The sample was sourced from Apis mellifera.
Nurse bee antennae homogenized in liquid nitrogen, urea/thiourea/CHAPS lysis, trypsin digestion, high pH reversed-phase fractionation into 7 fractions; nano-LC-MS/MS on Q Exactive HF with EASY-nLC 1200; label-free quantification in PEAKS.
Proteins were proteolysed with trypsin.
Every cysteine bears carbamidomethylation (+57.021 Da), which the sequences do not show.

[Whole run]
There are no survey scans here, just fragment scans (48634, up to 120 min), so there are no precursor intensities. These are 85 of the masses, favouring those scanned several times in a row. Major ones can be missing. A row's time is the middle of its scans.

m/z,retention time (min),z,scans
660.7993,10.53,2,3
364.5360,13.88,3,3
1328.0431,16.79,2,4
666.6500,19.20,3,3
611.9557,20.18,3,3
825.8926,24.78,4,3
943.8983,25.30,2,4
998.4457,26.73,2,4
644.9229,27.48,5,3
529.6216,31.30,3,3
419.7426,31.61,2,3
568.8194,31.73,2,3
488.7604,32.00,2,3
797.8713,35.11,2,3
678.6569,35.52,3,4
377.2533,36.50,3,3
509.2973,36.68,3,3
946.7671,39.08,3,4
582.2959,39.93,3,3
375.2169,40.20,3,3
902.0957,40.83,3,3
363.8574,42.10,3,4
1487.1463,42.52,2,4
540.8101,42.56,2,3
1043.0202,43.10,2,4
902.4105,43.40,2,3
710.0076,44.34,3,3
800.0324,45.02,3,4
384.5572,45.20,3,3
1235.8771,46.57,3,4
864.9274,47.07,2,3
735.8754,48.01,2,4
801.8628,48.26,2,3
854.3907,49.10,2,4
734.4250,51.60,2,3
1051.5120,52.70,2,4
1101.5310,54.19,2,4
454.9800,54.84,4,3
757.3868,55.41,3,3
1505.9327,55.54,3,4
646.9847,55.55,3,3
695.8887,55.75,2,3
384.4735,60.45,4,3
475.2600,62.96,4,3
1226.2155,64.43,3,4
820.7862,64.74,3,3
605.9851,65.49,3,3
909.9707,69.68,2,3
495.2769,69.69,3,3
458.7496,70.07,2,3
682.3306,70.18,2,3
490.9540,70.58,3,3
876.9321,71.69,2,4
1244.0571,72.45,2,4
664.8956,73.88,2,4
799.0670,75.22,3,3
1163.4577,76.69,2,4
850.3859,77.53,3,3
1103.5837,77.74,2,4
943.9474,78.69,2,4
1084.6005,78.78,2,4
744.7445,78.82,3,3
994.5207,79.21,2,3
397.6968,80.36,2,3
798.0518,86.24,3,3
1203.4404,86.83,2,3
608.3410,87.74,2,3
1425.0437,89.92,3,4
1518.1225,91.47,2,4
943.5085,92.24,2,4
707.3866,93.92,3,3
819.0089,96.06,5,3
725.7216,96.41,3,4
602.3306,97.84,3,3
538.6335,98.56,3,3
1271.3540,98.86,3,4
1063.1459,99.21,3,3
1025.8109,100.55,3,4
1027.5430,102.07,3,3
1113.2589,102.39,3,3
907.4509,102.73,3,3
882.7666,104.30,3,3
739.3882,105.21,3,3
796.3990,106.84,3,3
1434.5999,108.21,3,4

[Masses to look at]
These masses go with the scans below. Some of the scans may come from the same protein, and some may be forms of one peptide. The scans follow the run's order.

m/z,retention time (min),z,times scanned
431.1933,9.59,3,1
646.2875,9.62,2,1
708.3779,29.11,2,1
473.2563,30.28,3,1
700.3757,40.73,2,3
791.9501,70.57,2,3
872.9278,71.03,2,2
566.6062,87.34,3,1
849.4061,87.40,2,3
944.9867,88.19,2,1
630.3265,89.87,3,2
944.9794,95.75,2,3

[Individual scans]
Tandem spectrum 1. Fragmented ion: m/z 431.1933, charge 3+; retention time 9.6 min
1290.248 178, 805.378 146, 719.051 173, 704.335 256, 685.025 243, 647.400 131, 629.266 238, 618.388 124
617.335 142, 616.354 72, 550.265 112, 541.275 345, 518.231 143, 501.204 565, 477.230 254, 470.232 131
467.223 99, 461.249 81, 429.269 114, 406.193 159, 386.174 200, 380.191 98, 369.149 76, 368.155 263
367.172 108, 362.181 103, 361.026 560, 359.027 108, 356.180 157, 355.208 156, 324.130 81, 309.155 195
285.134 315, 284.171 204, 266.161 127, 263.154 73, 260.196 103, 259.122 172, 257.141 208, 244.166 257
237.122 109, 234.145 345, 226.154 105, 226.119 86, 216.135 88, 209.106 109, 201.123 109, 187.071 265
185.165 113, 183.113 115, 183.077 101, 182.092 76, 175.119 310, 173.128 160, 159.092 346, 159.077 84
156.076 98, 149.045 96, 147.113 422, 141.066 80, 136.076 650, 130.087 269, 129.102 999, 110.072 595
Ions assigned: y1 +K 147.113 | y2 +S 234.145 | y4 +GD 406.193 | y5 +A 477.230 | b3 +RND 386.174 | b4 +D 501.204 | b5 +Q 629.266 | y1-18 129.102 | y1-17 130.087 | y2-18 216.135 | b3-17 369.149 | imm W 159.092
Proposed sequence: RNDDQWAGDSK (99%)
Source protein: Eukaryotic initiation factor 4A (411989, A0A7M7R795)
Likely also present: QAGEVTYADAHK, 3+, precursor 430.54. Ions: y2 284.171 | y3 355.208 | y4 470.232 | y5 541.275 | y6 704.335 | y7 805.378

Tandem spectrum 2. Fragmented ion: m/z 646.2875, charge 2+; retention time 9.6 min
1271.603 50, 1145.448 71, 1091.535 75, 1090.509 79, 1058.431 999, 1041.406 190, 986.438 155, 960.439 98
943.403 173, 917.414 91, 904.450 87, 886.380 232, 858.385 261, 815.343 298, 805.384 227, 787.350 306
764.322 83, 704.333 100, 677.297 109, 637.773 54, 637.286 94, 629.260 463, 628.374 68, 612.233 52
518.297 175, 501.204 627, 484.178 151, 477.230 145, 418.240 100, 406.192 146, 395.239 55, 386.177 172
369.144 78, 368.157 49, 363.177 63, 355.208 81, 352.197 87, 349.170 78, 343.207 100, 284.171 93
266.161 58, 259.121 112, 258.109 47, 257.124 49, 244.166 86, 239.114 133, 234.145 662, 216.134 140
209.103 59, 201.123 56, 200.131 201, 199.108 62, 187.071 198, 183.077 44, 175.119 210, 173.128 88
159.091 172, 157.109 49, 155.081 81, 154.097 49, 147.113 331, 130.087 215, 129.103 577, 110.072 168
The same neutral mass as scan 1, in a different charge state and at about the same time. Shared peaks include scan 1's b3, b4, b5, y1, y2, y4 and y5.
Ions assigned: y1 +K 147.113 | y2 +S 234.145 | y3 +D 349.170 | y4 +G 406.192 | y5 +A 477.230 | b3 +RND 386.177 | b4 +D 501.204 | b5 +Q 629.260 | b6 +W 815.343 | b7 +A 886.380 | b8 +G 943.403 | b9 +D 1058.431 | b10 +S 1145.448 | y1-18 129.103 | y1-17 130.087 | y2-18 216.134 | b4-17 484.178 | b5-17 612.233 | b9-17 1041.406 | a6 787.350 | a7 858.385 | p-18^2+ 637.286 | p-17^2+ 637.773 | imm W 159.091
Proposed sequence: RNDDQWAGDSK (99%)
Source protein: Eukaryotic initiation factor 4A (411989, A0A7M7R795)
Likely also present: QAGEVTYADAHK, 2+, precursor 645.31. Ions: b3 257.124 | y2 284.171 | y3 355.208 | y6 704.333 | y7 805.384 | y8 904.450 | y10 1090.509

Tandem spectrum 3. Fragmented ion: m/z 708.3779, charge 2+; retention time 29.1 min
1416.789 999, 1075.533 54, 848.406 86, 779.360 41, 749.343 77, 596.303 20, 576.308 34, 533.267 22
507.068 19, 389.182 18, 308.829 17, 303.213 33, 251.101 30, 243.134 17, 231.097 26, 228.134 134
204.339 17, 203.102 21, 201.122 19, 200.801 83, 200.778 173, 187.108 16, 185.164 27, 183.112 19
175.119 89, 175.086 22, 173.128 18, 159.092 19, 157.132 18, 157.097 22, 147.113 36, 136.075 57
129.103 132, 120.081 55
Ions assigned: y1 +R 175.119 | y2 +K 303.213 | y4 +DD 533.267 | y6 +TD 749.343 | y7 +V 848.406 | y9 +NL 1075.533 | b2 +GV 157.097 | b3 +A 228.134 | a2 129.103
Proposed sequence: GVAINLVTDDDKR (99%)
Source protein: Eukaryotic initiation factor 4A (411989, A0A7M7R795)

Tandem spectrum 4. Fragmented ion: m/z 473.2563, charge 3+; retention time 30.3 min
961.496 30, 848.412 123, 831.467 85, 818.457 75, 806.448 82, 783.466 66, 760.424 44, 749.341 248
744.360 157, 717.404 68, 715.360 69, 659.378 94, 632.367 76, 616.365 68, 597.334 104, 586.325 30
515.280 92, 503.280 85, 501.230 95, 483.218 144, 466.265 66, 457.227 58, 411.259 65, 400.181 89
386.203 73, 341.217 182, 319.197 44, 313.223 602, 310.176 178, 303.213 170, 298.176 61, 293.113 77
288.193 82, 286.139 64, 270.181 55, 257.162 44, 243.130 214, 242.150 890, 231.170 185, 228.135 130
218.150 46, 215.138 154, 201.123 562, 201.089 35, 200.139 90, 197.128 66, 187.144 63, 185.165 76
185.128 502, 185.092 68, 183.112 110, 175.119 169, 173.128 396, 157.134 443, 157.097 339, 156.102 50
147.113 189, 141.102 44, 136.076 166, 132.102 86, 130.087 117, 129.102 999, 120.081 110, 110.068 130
Ions assigned: y1 +R 175.119 | y2 +K 303.213 | y6 749.341 | y7 +V 848.412 | y8 +L 961.496 | b2 +GV 157.097 | b3 +A 228.135 | b4 +I 341.217 | a2 129.102 | a3 200.139 | a4 313.223
Proposed sequence: GVAINLVTDDDKR isolated at M+2 (99%)
Source protein: Eukaryotic initiation factor 4A (411989, A0A7M7R795)

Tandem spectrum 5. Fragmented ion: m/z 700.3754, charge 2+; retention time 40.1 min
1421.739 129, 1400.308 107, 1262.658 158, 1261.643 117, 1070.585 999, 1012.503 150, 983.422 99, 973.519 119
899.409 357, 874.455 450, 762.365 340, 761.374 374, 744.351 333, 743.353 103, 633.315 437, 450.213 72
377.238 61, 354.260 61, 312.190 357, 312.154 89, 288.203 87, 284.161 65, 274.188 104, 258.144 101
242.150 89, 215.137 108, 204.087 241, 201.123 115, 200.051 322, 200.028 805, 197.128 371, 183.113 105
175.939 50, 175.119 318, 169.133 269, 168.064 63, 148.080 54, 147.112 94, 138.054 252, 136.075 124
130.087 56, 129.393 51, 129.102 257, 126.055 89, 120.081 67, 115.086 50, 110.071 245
Ions assigned: y1 +R 175.119 | y5 633.315 | y6 +Q 761.374 | y7 +I 874.455 | y8 +V 973.519 | y9 +P 1070.585 | b2 +LS 201.123 | y6-18 743.353 | y6-17 744.351 | b2-18 183.113 | b3-18 312.154
Proposed sequence: LSEPVIQLETDR (99%)
Source protein: Collagen alpha-2(IV) chain-like (LOC102654867, A0A7M7MS79)

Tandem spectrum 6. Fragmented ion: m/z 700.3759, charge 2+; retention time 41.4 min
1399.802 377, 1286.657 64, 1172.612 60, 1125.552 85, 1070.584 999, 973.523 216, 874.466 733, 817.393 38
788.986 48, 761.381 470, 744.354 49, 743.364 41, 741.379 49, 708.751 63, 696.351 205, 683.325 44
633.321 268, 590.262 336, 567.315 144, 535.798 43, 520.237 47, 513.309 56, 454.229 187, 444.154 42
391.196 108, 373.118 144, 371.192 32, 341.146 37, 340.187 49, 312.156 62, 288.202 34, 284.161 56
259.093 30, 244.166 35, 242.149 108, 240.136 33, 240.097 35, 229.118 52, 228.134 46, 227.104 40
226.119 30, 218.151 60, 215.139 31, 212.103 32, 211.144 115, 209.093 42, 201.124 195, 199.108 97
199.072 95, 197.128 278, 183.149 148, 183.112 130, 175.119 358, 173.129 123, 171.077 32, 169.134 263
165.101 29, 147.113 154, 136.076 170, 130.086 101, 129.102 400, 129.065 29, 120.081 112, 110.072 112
The same precursor as scan 5. Shared peaks include scan 5's b2, y1, y5, y6, y7, y8 and y9.
Ions assigned: y1 +R 175.119 | y3 +TD 391.196 | y4 +E 520.237 | y5 +L 633.321 | y6 +Q 761.381 | y7 +I 874.466 | y8 +V 973.523 | y9 +P 1070.584 | y9^2+ 535.798 | y11 +SE 1286.657 | b2 +LS 201.124 | y6-18 743.364 | y6-17 744.354 | b2-18 183.112 | b3-18 312.156 | a2 173.129 | internal-PV-28 169.134 | internal-PV 197.128 | internal-EP-28 199.108 | internal-EP-18 209.093 | internal-EP 227.104 | internal-IQ 242.149 | internal-QLE 371.192
Proposed sequence: LSEPVIQLETDR (99%)
Source protein: Collagen alpha-2(IV) chain-like (LOC102654867, A0A7M7MS79)

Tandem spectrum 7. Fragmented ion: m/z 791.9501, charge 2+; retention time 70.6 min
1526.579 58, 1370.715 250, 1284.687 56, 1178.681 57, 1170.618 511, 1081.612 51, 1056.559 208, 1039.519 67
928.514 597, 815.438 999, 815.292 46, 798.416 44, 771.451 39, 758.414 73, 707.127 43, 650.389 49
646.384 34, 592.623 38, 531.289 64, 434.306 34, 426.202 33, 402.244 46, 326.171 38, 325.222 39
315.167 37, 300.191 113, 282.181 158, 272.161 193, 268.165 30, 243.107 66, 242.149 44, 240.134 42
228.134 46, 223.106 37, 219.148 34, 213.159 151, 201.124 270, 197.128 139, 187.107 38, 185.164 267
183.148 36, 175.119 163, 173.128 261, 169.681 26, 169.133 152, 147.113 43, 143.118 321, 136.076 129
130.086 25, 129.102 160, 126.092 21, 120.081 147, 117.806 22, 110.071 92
Ions assigned: y1 +R 175.119 | y3 +NL 402.244 | y4 +E 531.289 | y6 +NI 758.414 | y7 +G 815.438 | y8 +L 928.514 | y10 +NQ 1170.618 | b2 +LV 213.159 | b3 +S 300.191 | b3-18 282.181 | a2 185.164 | internal-SL-28 173.128 | internal-VS 187.107 | internal-SL 201.124 | internal-LN 228.134 | internal-QL 242.149 | internal-NQ 243.107 | internal-SLN 315.167
Proposed sequence: LVSLNQLGNIENLR (99%)
Source protein: Collagen alpha-2(IV) chain-like (LOC102654867, A0A7M7MS79)

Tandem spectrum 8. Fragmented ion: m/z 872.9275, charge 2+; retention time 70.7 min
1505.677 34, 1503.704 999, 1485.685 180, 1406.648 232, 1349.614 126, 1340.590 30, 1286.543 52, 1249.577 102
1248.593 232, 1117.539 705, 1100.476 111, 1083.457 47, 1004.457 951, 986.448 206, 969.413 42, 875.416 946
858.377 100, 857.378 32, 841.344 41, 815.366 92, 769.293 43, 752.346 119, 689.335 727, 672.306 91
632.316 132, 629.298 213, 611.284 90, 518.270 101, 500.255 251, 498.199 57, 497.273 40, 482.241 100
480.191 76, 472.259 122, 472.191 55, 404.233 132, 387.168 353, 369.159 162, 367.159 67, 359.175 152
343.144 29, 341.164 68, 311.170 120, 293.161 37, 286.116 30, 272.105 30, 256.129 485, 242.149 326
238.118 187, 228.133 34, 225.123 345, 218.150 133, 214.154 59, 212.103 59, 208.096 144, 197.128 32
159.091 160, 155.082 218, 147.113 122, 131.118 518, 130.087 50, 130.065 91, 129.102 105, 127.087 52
Ions assigned: y1 +K 147.113 | y2 +A 218.150 | y3 +W 404.233 | y4 +N 518.270 | y5 +N 632.316 | y6 +G 689.335 | y7 +W 875.416 | y8 +E 1004.457 | y9 +I 1117.539 | y10 +M 1248.593 | y11 +T 1349.614 | y12 +G 1406.648 | y13 +P 1503.704 | y13^2+ 752.346 | b2 +LQ 242.149 | b5 +PGT 497.273 | y1-18 129.102 | y1-17 130.087 | y6-17 672.306 | y7-17 858.377 | y8-18 986.448 | y13-18 1485.685 | b2-17 225.123 | b6-17 611.284 | a2 214.154 | internal-PG-28 127.087 | internal-PG 155.082 | internal-PGT-18 238.118 | internal-PGT 256.129 | internal-GNN 286.116 | internal-PGTM 387.168 | internal-WGNN 472.191 | internal-PGTMI 500.255 | internal-PGTMIE 629.298 | imm W 159.091
Proposed sequence: LQPGTMIEWGNNWAK (99%)
Source protein: Protein NipSnap (409442, A0A7M7H2P4)

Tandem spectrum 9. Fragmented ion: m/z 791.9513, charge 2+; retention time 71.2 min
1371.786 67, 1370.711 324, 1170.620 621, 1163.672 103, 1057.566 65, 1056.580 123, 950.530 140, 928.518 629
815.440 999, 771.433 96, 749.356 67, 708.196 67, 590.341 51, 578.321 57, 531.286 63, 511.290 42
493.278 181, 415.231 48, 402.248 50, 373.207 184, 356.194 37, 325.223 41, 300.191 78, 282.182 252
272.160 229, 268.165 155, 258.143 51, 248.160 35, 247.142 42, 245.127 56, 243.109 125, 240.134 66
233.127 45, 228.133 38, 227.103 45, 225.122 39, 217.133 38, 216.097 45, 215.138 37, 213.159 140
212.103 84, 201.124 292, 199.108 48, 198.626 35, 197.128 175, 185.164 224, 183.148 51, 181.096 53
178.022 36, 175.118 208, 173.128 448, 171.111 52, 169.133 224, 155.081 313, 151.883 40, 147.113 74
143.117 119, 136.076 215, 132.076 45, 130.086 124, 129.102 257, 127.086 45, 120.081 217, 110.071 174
Same precursor as scan 7. The peaks in common include scan 7's b2, b3, y1, y3, y4, y7, y8 and y10.
Ions assigned: y1 +R 175.118 | y3 +NL 402.248 | y4 +E 531.286 | y7 +GNI 815.440 | y8 +L 928.518 | y9 +Q 1056.580 | y10 +N 1170.620 | b2 +LV 213.159 | b3 +S 300.191 | b3-18 282.182 | a2 185.164 | internal-LNQ 356.194
Proposed sequence: LVSLNQLGNIENLR (99%)
Source protein: Collagen alpha-2(IV) chain-like (LOC102654867, A0A7M7MS79)

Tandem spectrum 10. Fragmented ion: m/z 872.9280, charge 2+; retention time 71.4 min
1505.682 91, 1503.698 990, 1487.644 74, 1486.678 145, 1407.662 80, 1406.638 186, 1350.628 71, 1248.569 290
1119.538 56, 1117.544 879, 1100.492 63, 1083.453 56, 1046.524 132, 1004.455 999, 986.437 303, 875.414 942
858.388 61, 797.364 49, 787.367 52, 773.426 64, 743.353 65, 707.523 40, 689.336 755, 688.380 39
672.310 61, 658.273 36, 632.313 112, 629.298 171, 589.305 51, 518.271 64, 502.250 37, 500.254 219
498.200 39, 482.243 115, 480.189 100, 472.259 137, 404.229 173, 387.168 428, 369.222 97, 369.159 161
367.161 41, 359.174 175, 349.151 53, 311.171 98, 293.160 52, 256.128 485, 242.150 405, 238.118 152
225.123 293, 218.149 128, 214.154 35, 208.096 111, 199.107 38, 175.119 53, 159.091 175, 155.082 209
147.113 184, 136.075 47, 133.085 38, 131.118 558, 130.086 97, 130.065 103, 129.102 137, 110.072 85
The same precursor as scan 8. Recurring here: scan 8's y5, y6, y7, y8, y9, y10, y12 and y13.
Ions assigned: y1 +K 147.113 | y2 +A 218.149 | y3 +W 404.229 | y4 +N 518.271 | y5 +N 632.313 | y6 +G 689.336 | y7 +W 875.414 | y8 +E 1004.455 | y9 +I 1117.544 | y10 +M 1248.569 | y12 +GT 1406.638 | y13 +P 1503.698 | b2 +LQ 242.150 | y1-18 129.102 | y1-17 130.086 | y6-17 672.310 | y7-17 858.388 | y8-18 986.437 | y13-17 1486.678 | y13-18^2+ 743.353 | b2-17 225.123 | a2 214.154 | internal-PG 155.082 | internal-PGT-18 238.118 | internal-PGT 256.128 | internal-PGTM 387.168 | internal-PGTMI 500.254 | internal-PGTMIE 629.298 | imm W 159.091
Proposed sequence: LQPGTMIEWGNNWAK (99%)
Source protein: Protein NipSnap (409442, A0A7M7H2P4)

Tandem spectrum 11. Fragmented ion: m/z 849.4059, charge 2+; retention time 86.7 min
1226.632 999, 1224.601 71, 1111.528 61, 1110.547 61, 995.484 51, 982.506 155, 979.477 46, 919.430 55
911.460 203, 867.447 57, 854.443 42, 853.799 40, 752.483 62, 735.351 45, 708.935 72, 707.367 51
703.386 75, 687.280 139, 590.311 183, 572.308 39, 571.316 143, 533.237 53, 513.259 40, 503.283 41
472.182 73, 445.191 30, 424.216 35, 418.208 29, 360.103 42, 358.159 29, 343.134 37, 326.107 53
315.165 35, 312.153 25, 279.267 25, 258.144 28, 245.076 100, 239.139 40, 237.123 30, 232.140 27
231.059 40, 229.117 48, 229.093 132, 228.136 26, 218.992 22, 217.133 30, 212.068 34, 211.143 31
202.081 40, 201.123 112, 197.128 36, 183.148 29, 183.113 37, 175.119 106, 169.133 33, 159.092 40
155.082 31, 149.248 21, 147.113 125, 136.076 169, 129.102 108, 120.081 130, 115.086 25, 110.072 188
Ions assigned: y1 +R 175.119 | y2 +G 232.140 | y7 854.443 | y8 +G 911.460 | y9 +A 982.506 | y11 +PF 1226.632 | y13^2+ +NE 735.351 | b2 +NN 229.093 | b3 +N 343.134 | b4 +E 472.182 | b2-17 212.068 | b3-17 326.107 | imm F 120.081
Proposed sequence: NNNEPFAGFFSQIGR (99%)
Source protein: Protein NipSnap (409442, A0A7M7H2P4)

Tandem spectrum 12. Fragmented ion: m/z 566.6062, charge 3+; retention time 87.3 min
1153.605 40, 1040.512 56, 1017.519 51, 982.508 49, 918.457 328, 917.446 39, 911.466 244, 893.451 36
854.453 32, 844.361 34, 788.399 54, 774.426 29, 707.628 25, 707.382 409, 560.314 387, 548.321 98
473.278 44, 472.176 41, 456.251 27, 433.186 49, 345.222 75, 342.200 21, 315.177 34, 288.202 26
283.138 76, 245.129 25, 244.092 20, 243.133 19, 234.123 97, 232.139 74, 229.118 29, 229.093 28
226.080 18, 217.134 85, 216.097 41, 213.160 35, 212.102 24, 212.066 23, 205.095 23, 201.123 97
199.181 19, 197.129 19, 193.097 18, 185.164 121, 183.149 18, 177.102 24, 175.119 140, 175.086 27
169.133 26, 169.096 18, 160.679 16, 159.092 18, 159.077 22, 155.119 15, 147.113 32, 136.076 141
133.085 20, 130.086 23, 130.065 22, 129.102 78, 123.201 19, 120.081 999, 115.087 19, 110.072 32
The same neutral mass as scan 11, at another charge. Recurring here: scan 11's b2, b4, y1, y2, y7, y8 and y9.
Ions assigned: y1 +R 175.119 | y2 +G 232.139 | y3 +I 345.222 | y4 +Q 473.278 | y5 +S 560.314 | y6 +F 707.382 | y7 +F 854.453 | y8 +G 911.466 | y9 +A 982.508 | b2 +NN 229.093 | b4 +NE 472.176 | b8 844.361 | y4-17 456.251 | y8-18 893.451 | b2-17 212.066 | internal-GF-28 177.102 | internal-GF 205.095 | internal-SQ 216.097 | internal-PF-28 217.134 | internal-NE-18 226.080 | internal-NE 244.092 | internal-PF 245.129 | imm F 120.081
Proposed sequence: NNNEPFAGFFSQIGR (99%)
Source protein: Protein NipSnap (409442, A0A7M7H2P4)

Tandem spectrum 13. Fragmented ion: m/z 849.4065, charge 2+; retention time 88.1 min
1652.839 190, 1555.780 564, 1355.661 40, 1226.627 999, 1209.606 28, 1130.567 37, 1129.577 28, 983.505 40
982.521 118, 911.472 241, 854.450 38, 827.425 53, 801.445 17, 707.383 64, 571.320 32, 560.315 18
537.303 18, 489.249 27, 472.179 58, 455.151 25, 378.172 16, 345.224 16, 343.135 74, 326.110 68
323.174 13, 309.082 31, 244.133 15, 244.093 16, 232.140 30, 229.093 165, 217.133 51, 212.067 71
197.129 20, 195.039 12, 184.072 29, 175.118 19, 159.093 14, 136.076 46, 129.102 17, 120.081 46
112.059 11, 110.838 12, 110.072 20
Same precursor as scan 11. Recurring here: scan 11's b2, b3, b4, y1, y2, y7, y8 and y11.
Ions assigned: y1 +R 175.118 | y2 +G 232.140 | y3 +I 345.224 | y5 +SQ 560.315 | y6 +F 707.383 | y7 +F 854.450 | y8 +G 911.472 | y10 +FA 1129.577 | y11 +P 1226.627 | y12 +E 1355.661 | b2 +NN 229.093 | b3 +N 343.135 | b4 +E 472.179 | y11-17 1209.606 | b2-17 212.067 | b3-17 326.110 | b4-17 455.151 | internal-NE 244.093 | imm F 120.081
Proposed sequence: NNNEPFAGFFSQIGR (99%)
Source protein: Protein NipSnap (409442, A0A7M7H2P4)

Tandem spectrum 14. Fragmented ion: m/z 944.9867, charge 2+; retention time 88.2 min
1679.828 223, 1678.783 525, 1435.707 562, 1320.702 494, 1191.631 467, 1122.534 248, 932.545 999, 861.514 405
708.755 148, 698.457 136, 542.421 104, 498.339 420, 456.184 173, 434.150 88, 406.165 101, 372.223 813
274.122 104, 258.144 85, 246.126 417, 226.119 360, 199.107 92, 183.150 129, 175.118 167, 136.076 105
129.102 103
Ions assigned: y1 +R 175.118 | y4 +PLI 498.339 | y6 +TV 698.457 | y7 +Y 861.514 | y8 +A 932.545 | y11 +ECV 1320.702 | y12 +D 1435.707 | a2 183.150 | internal-PGWD 456.184 | imm Y 136.076
Proposed sequence: LPGWDECVAYTVPLIR (90%)
Source protein: Protein NipSnap (409442, A0A7M7H2P4)

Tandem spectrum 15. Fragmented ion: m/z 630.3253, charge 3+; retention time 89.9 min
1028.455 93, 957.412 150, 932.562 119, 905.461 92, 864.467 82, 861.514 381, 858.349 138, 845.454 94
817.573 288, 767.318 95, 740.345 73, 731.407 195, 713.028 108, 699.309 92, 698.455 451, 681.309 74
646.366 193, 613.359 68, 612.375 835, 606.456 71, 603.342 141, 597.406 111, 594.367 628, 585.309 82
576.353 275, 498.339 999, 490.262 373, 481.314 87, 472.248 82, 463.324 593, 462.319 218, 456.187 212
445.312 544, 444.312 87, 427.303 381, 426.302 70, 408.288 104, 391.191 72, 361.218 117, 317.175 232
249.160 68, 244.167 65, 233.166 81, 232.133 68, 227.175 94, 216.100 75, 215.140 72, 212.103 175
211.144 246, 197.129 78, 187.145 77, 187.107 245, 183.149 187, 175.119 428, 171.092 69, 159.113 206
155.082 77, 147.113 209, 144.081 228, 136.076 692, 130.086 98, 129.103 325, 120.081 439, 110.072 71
Same neutral mass as scan 14, at another charge, but 2 min later. Recurring here: scan 14's y1, y4, y6, y7 and y8.
Ions assigned: y1 +R 175.119 | y4 +PLI 498.339 | y5 +V 597.406 | y6 +T 698.455 | y7 +Y 861.514 | y8 +A 932.562 | b2 +LP 211.144 | b7 858.349 | b8 +V 957.412 | b9 +A 1028.455 | y4-17 481.314 | a2 183.149 | internal-PGWD 456.187 | imm Y 136.076
Proposed sequence: LPGWDECVAYTVPLIR (99%)
Source protein: Protein NipSnap (409442, A0A7M7H2P4)

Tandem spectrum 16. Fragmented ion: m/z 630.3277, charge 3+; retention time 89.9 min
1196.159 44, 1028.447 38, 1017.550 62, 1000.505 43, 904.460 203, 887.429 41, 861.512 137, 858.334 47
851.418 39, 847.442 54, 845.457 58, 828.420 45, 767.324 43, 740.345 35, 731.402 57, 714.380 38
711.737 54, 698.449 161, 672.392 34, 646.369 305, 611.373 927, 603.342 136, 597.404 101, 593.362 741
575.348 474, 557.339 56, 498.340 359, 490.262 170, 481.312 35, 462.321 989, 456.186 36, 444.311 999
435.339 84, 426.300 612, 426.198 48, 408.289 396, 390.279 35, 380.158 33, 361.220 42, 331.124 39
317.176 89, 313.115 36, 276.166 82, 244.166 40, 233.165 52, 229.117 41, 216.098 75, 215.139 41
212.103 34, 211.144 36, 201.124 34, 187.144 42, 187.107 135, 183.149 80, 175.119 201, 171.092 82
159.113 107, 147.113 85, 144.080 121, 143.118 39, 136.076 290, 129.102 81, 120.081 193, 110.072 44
The same neutral mass as scan 14, at another charge, but 2 min later. Shared peaks include that scan's y1, y4, y6 and y7.
Ions assigned: y1 +R 175.119 | y4 +PLI 498.340 | y5 +V 597.404 | y6 +T 698.449 | y7 +Y 861.512 | b2 +LP 211.144 | b7 858.334 | b9 +VA 1028.447 | y4-17 481.312 | a2 183.149 | imm Y 136.076
Proposed sequence: LPGWDECVAYTVPLIR (90%)
Source protein: Protein NipSnap (409442, A0A7M7H2P4)

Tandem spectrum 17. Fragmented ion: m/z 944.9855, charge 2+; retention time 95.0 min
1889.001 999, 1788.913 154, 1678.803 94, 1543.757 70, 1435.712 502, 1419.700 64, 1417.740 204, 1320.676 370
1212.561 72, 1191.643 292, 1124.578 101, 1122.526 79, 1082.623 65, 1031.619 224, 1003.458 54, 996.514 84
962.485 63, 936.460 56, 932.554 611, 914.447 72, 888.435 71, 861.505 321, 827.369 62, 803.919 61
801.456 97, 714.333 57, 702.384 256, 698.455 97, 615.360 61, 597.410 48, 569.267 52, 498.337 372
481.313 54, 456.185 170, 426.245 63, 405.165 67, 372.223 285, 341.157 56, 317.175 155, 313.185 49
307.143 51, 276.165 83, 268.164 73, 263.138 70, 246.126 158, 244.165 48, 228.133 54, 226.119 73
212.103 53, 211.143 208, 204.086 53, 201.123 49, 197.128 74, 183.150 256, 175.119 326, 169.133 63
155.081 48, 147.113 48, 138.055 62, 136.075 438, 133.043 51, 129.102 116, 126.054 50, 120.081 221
The same neutral mass as scan 15, at another charge, but 5 min later. The peaks in common include scan 15's b2, y1, y4, y5, y6, y7 and y8.
Ions assigned: y1 +R 175.119 | y4 +PLI 498.337 | y5 +V 597.410 | y6 +T 698.455 | y7 +Y 861.505 | y8 +A 932.554 | y9 +V 1031.619 | y10 +C 1191.643 | y11 +E 1320.676 | y12 +D 1435.712 | y14 +GW 1678.803 | y15^2+ +P 888.435 | b2 +LP 211.143 | b3 +G 268.164 | b5 +WD 569.267 | y4-17 481.313 | a2 183.150 | p-17^2+ 936.460 | internal-PG 155.081 | internal-VP-28 169.133 | internal-VP 197.128 | internal-TV 201.123 | internal-PGW 341.157 | internal-PGWD 456.185 | imm C(cam) 133.043 | imm Y 136.075
Proposed sequence: LPGWDECVAYTVPLIR (99%)
Source protein: Protein NipSnap (409442, A0A7M7H2P4)

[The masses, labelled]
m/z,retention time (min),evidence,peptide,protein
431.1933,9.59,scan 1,RNDDQWAGDSK,Eukaryotic initiation factor 4A (A0A7M7R795)
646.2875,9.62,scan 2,RNDDQWAGDSK,Eukaryotic initiation factor 4A (A0A7M7R795)
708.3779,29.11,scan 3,GVAINLVTDDDKR,Eukaryotic initiation factor 4A (A0A7M7R795)
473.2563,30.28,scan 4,GVAINLVTDDDKR isolated at M+2,Eukaryotic initiation factor 4A (A0A7M7R795)
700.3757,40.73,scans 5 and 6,LSEPVIQLETDR,Collagen alpha-2(IV) chain-like (A0A7M7MS79)
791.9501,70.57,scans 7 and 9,LVSLNQLGNIENLR,Collagen alpha-2(IV) chain-like (A0A7M7MS79)
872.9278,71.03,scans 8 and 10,LQPGTMIEWGNNWAK,Protein NipSnap (A0A7M7H2P4)
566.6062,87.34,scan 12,NNNEPFAGFFSQIGR,Protein NipSnap (A0A7M7H2P4)
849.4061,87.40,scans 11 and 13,NNNEPFAGFFSQIGR,Protein NipSnap (A0A7M7H2P4)
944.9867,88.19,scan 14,LPGWDECVAYTVPLIR,Protein NipSnap (A0A7M7H2P4)
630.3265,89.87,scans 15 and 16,LPGWDECVAYTVPLIR,Protein NipSnap (A0A7M7H2P4)
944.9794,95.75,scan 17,LPGWDECVAYTVPLIR,Protein NipSnap (A0A7M7H2P4)

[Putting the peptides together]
- Scans 1, 2, 3 and 4: 2 peptides of Eukaryotic initiation factor 4A (411989, A0A7M7R795). These scans cover residues 8-18 and 387-399 of its 423 residues.
- Scans 5, 6, 7 and 9: 2 peptides of Collagen alpha-2(IV) chain-like (LOC102654867, A0A7M7MS79). These scans cover residues 2583-2594 and 2734-2747 of its 2777 residues.
- Scans 8, 10, 11, 12, 13, 14, 15, 16 and 17: 3 peptides of Protein NipSnap (409442, A0A7M7H2P4). These scans cover residues 191-205, 212-226 and 252-267 of its 283 residues.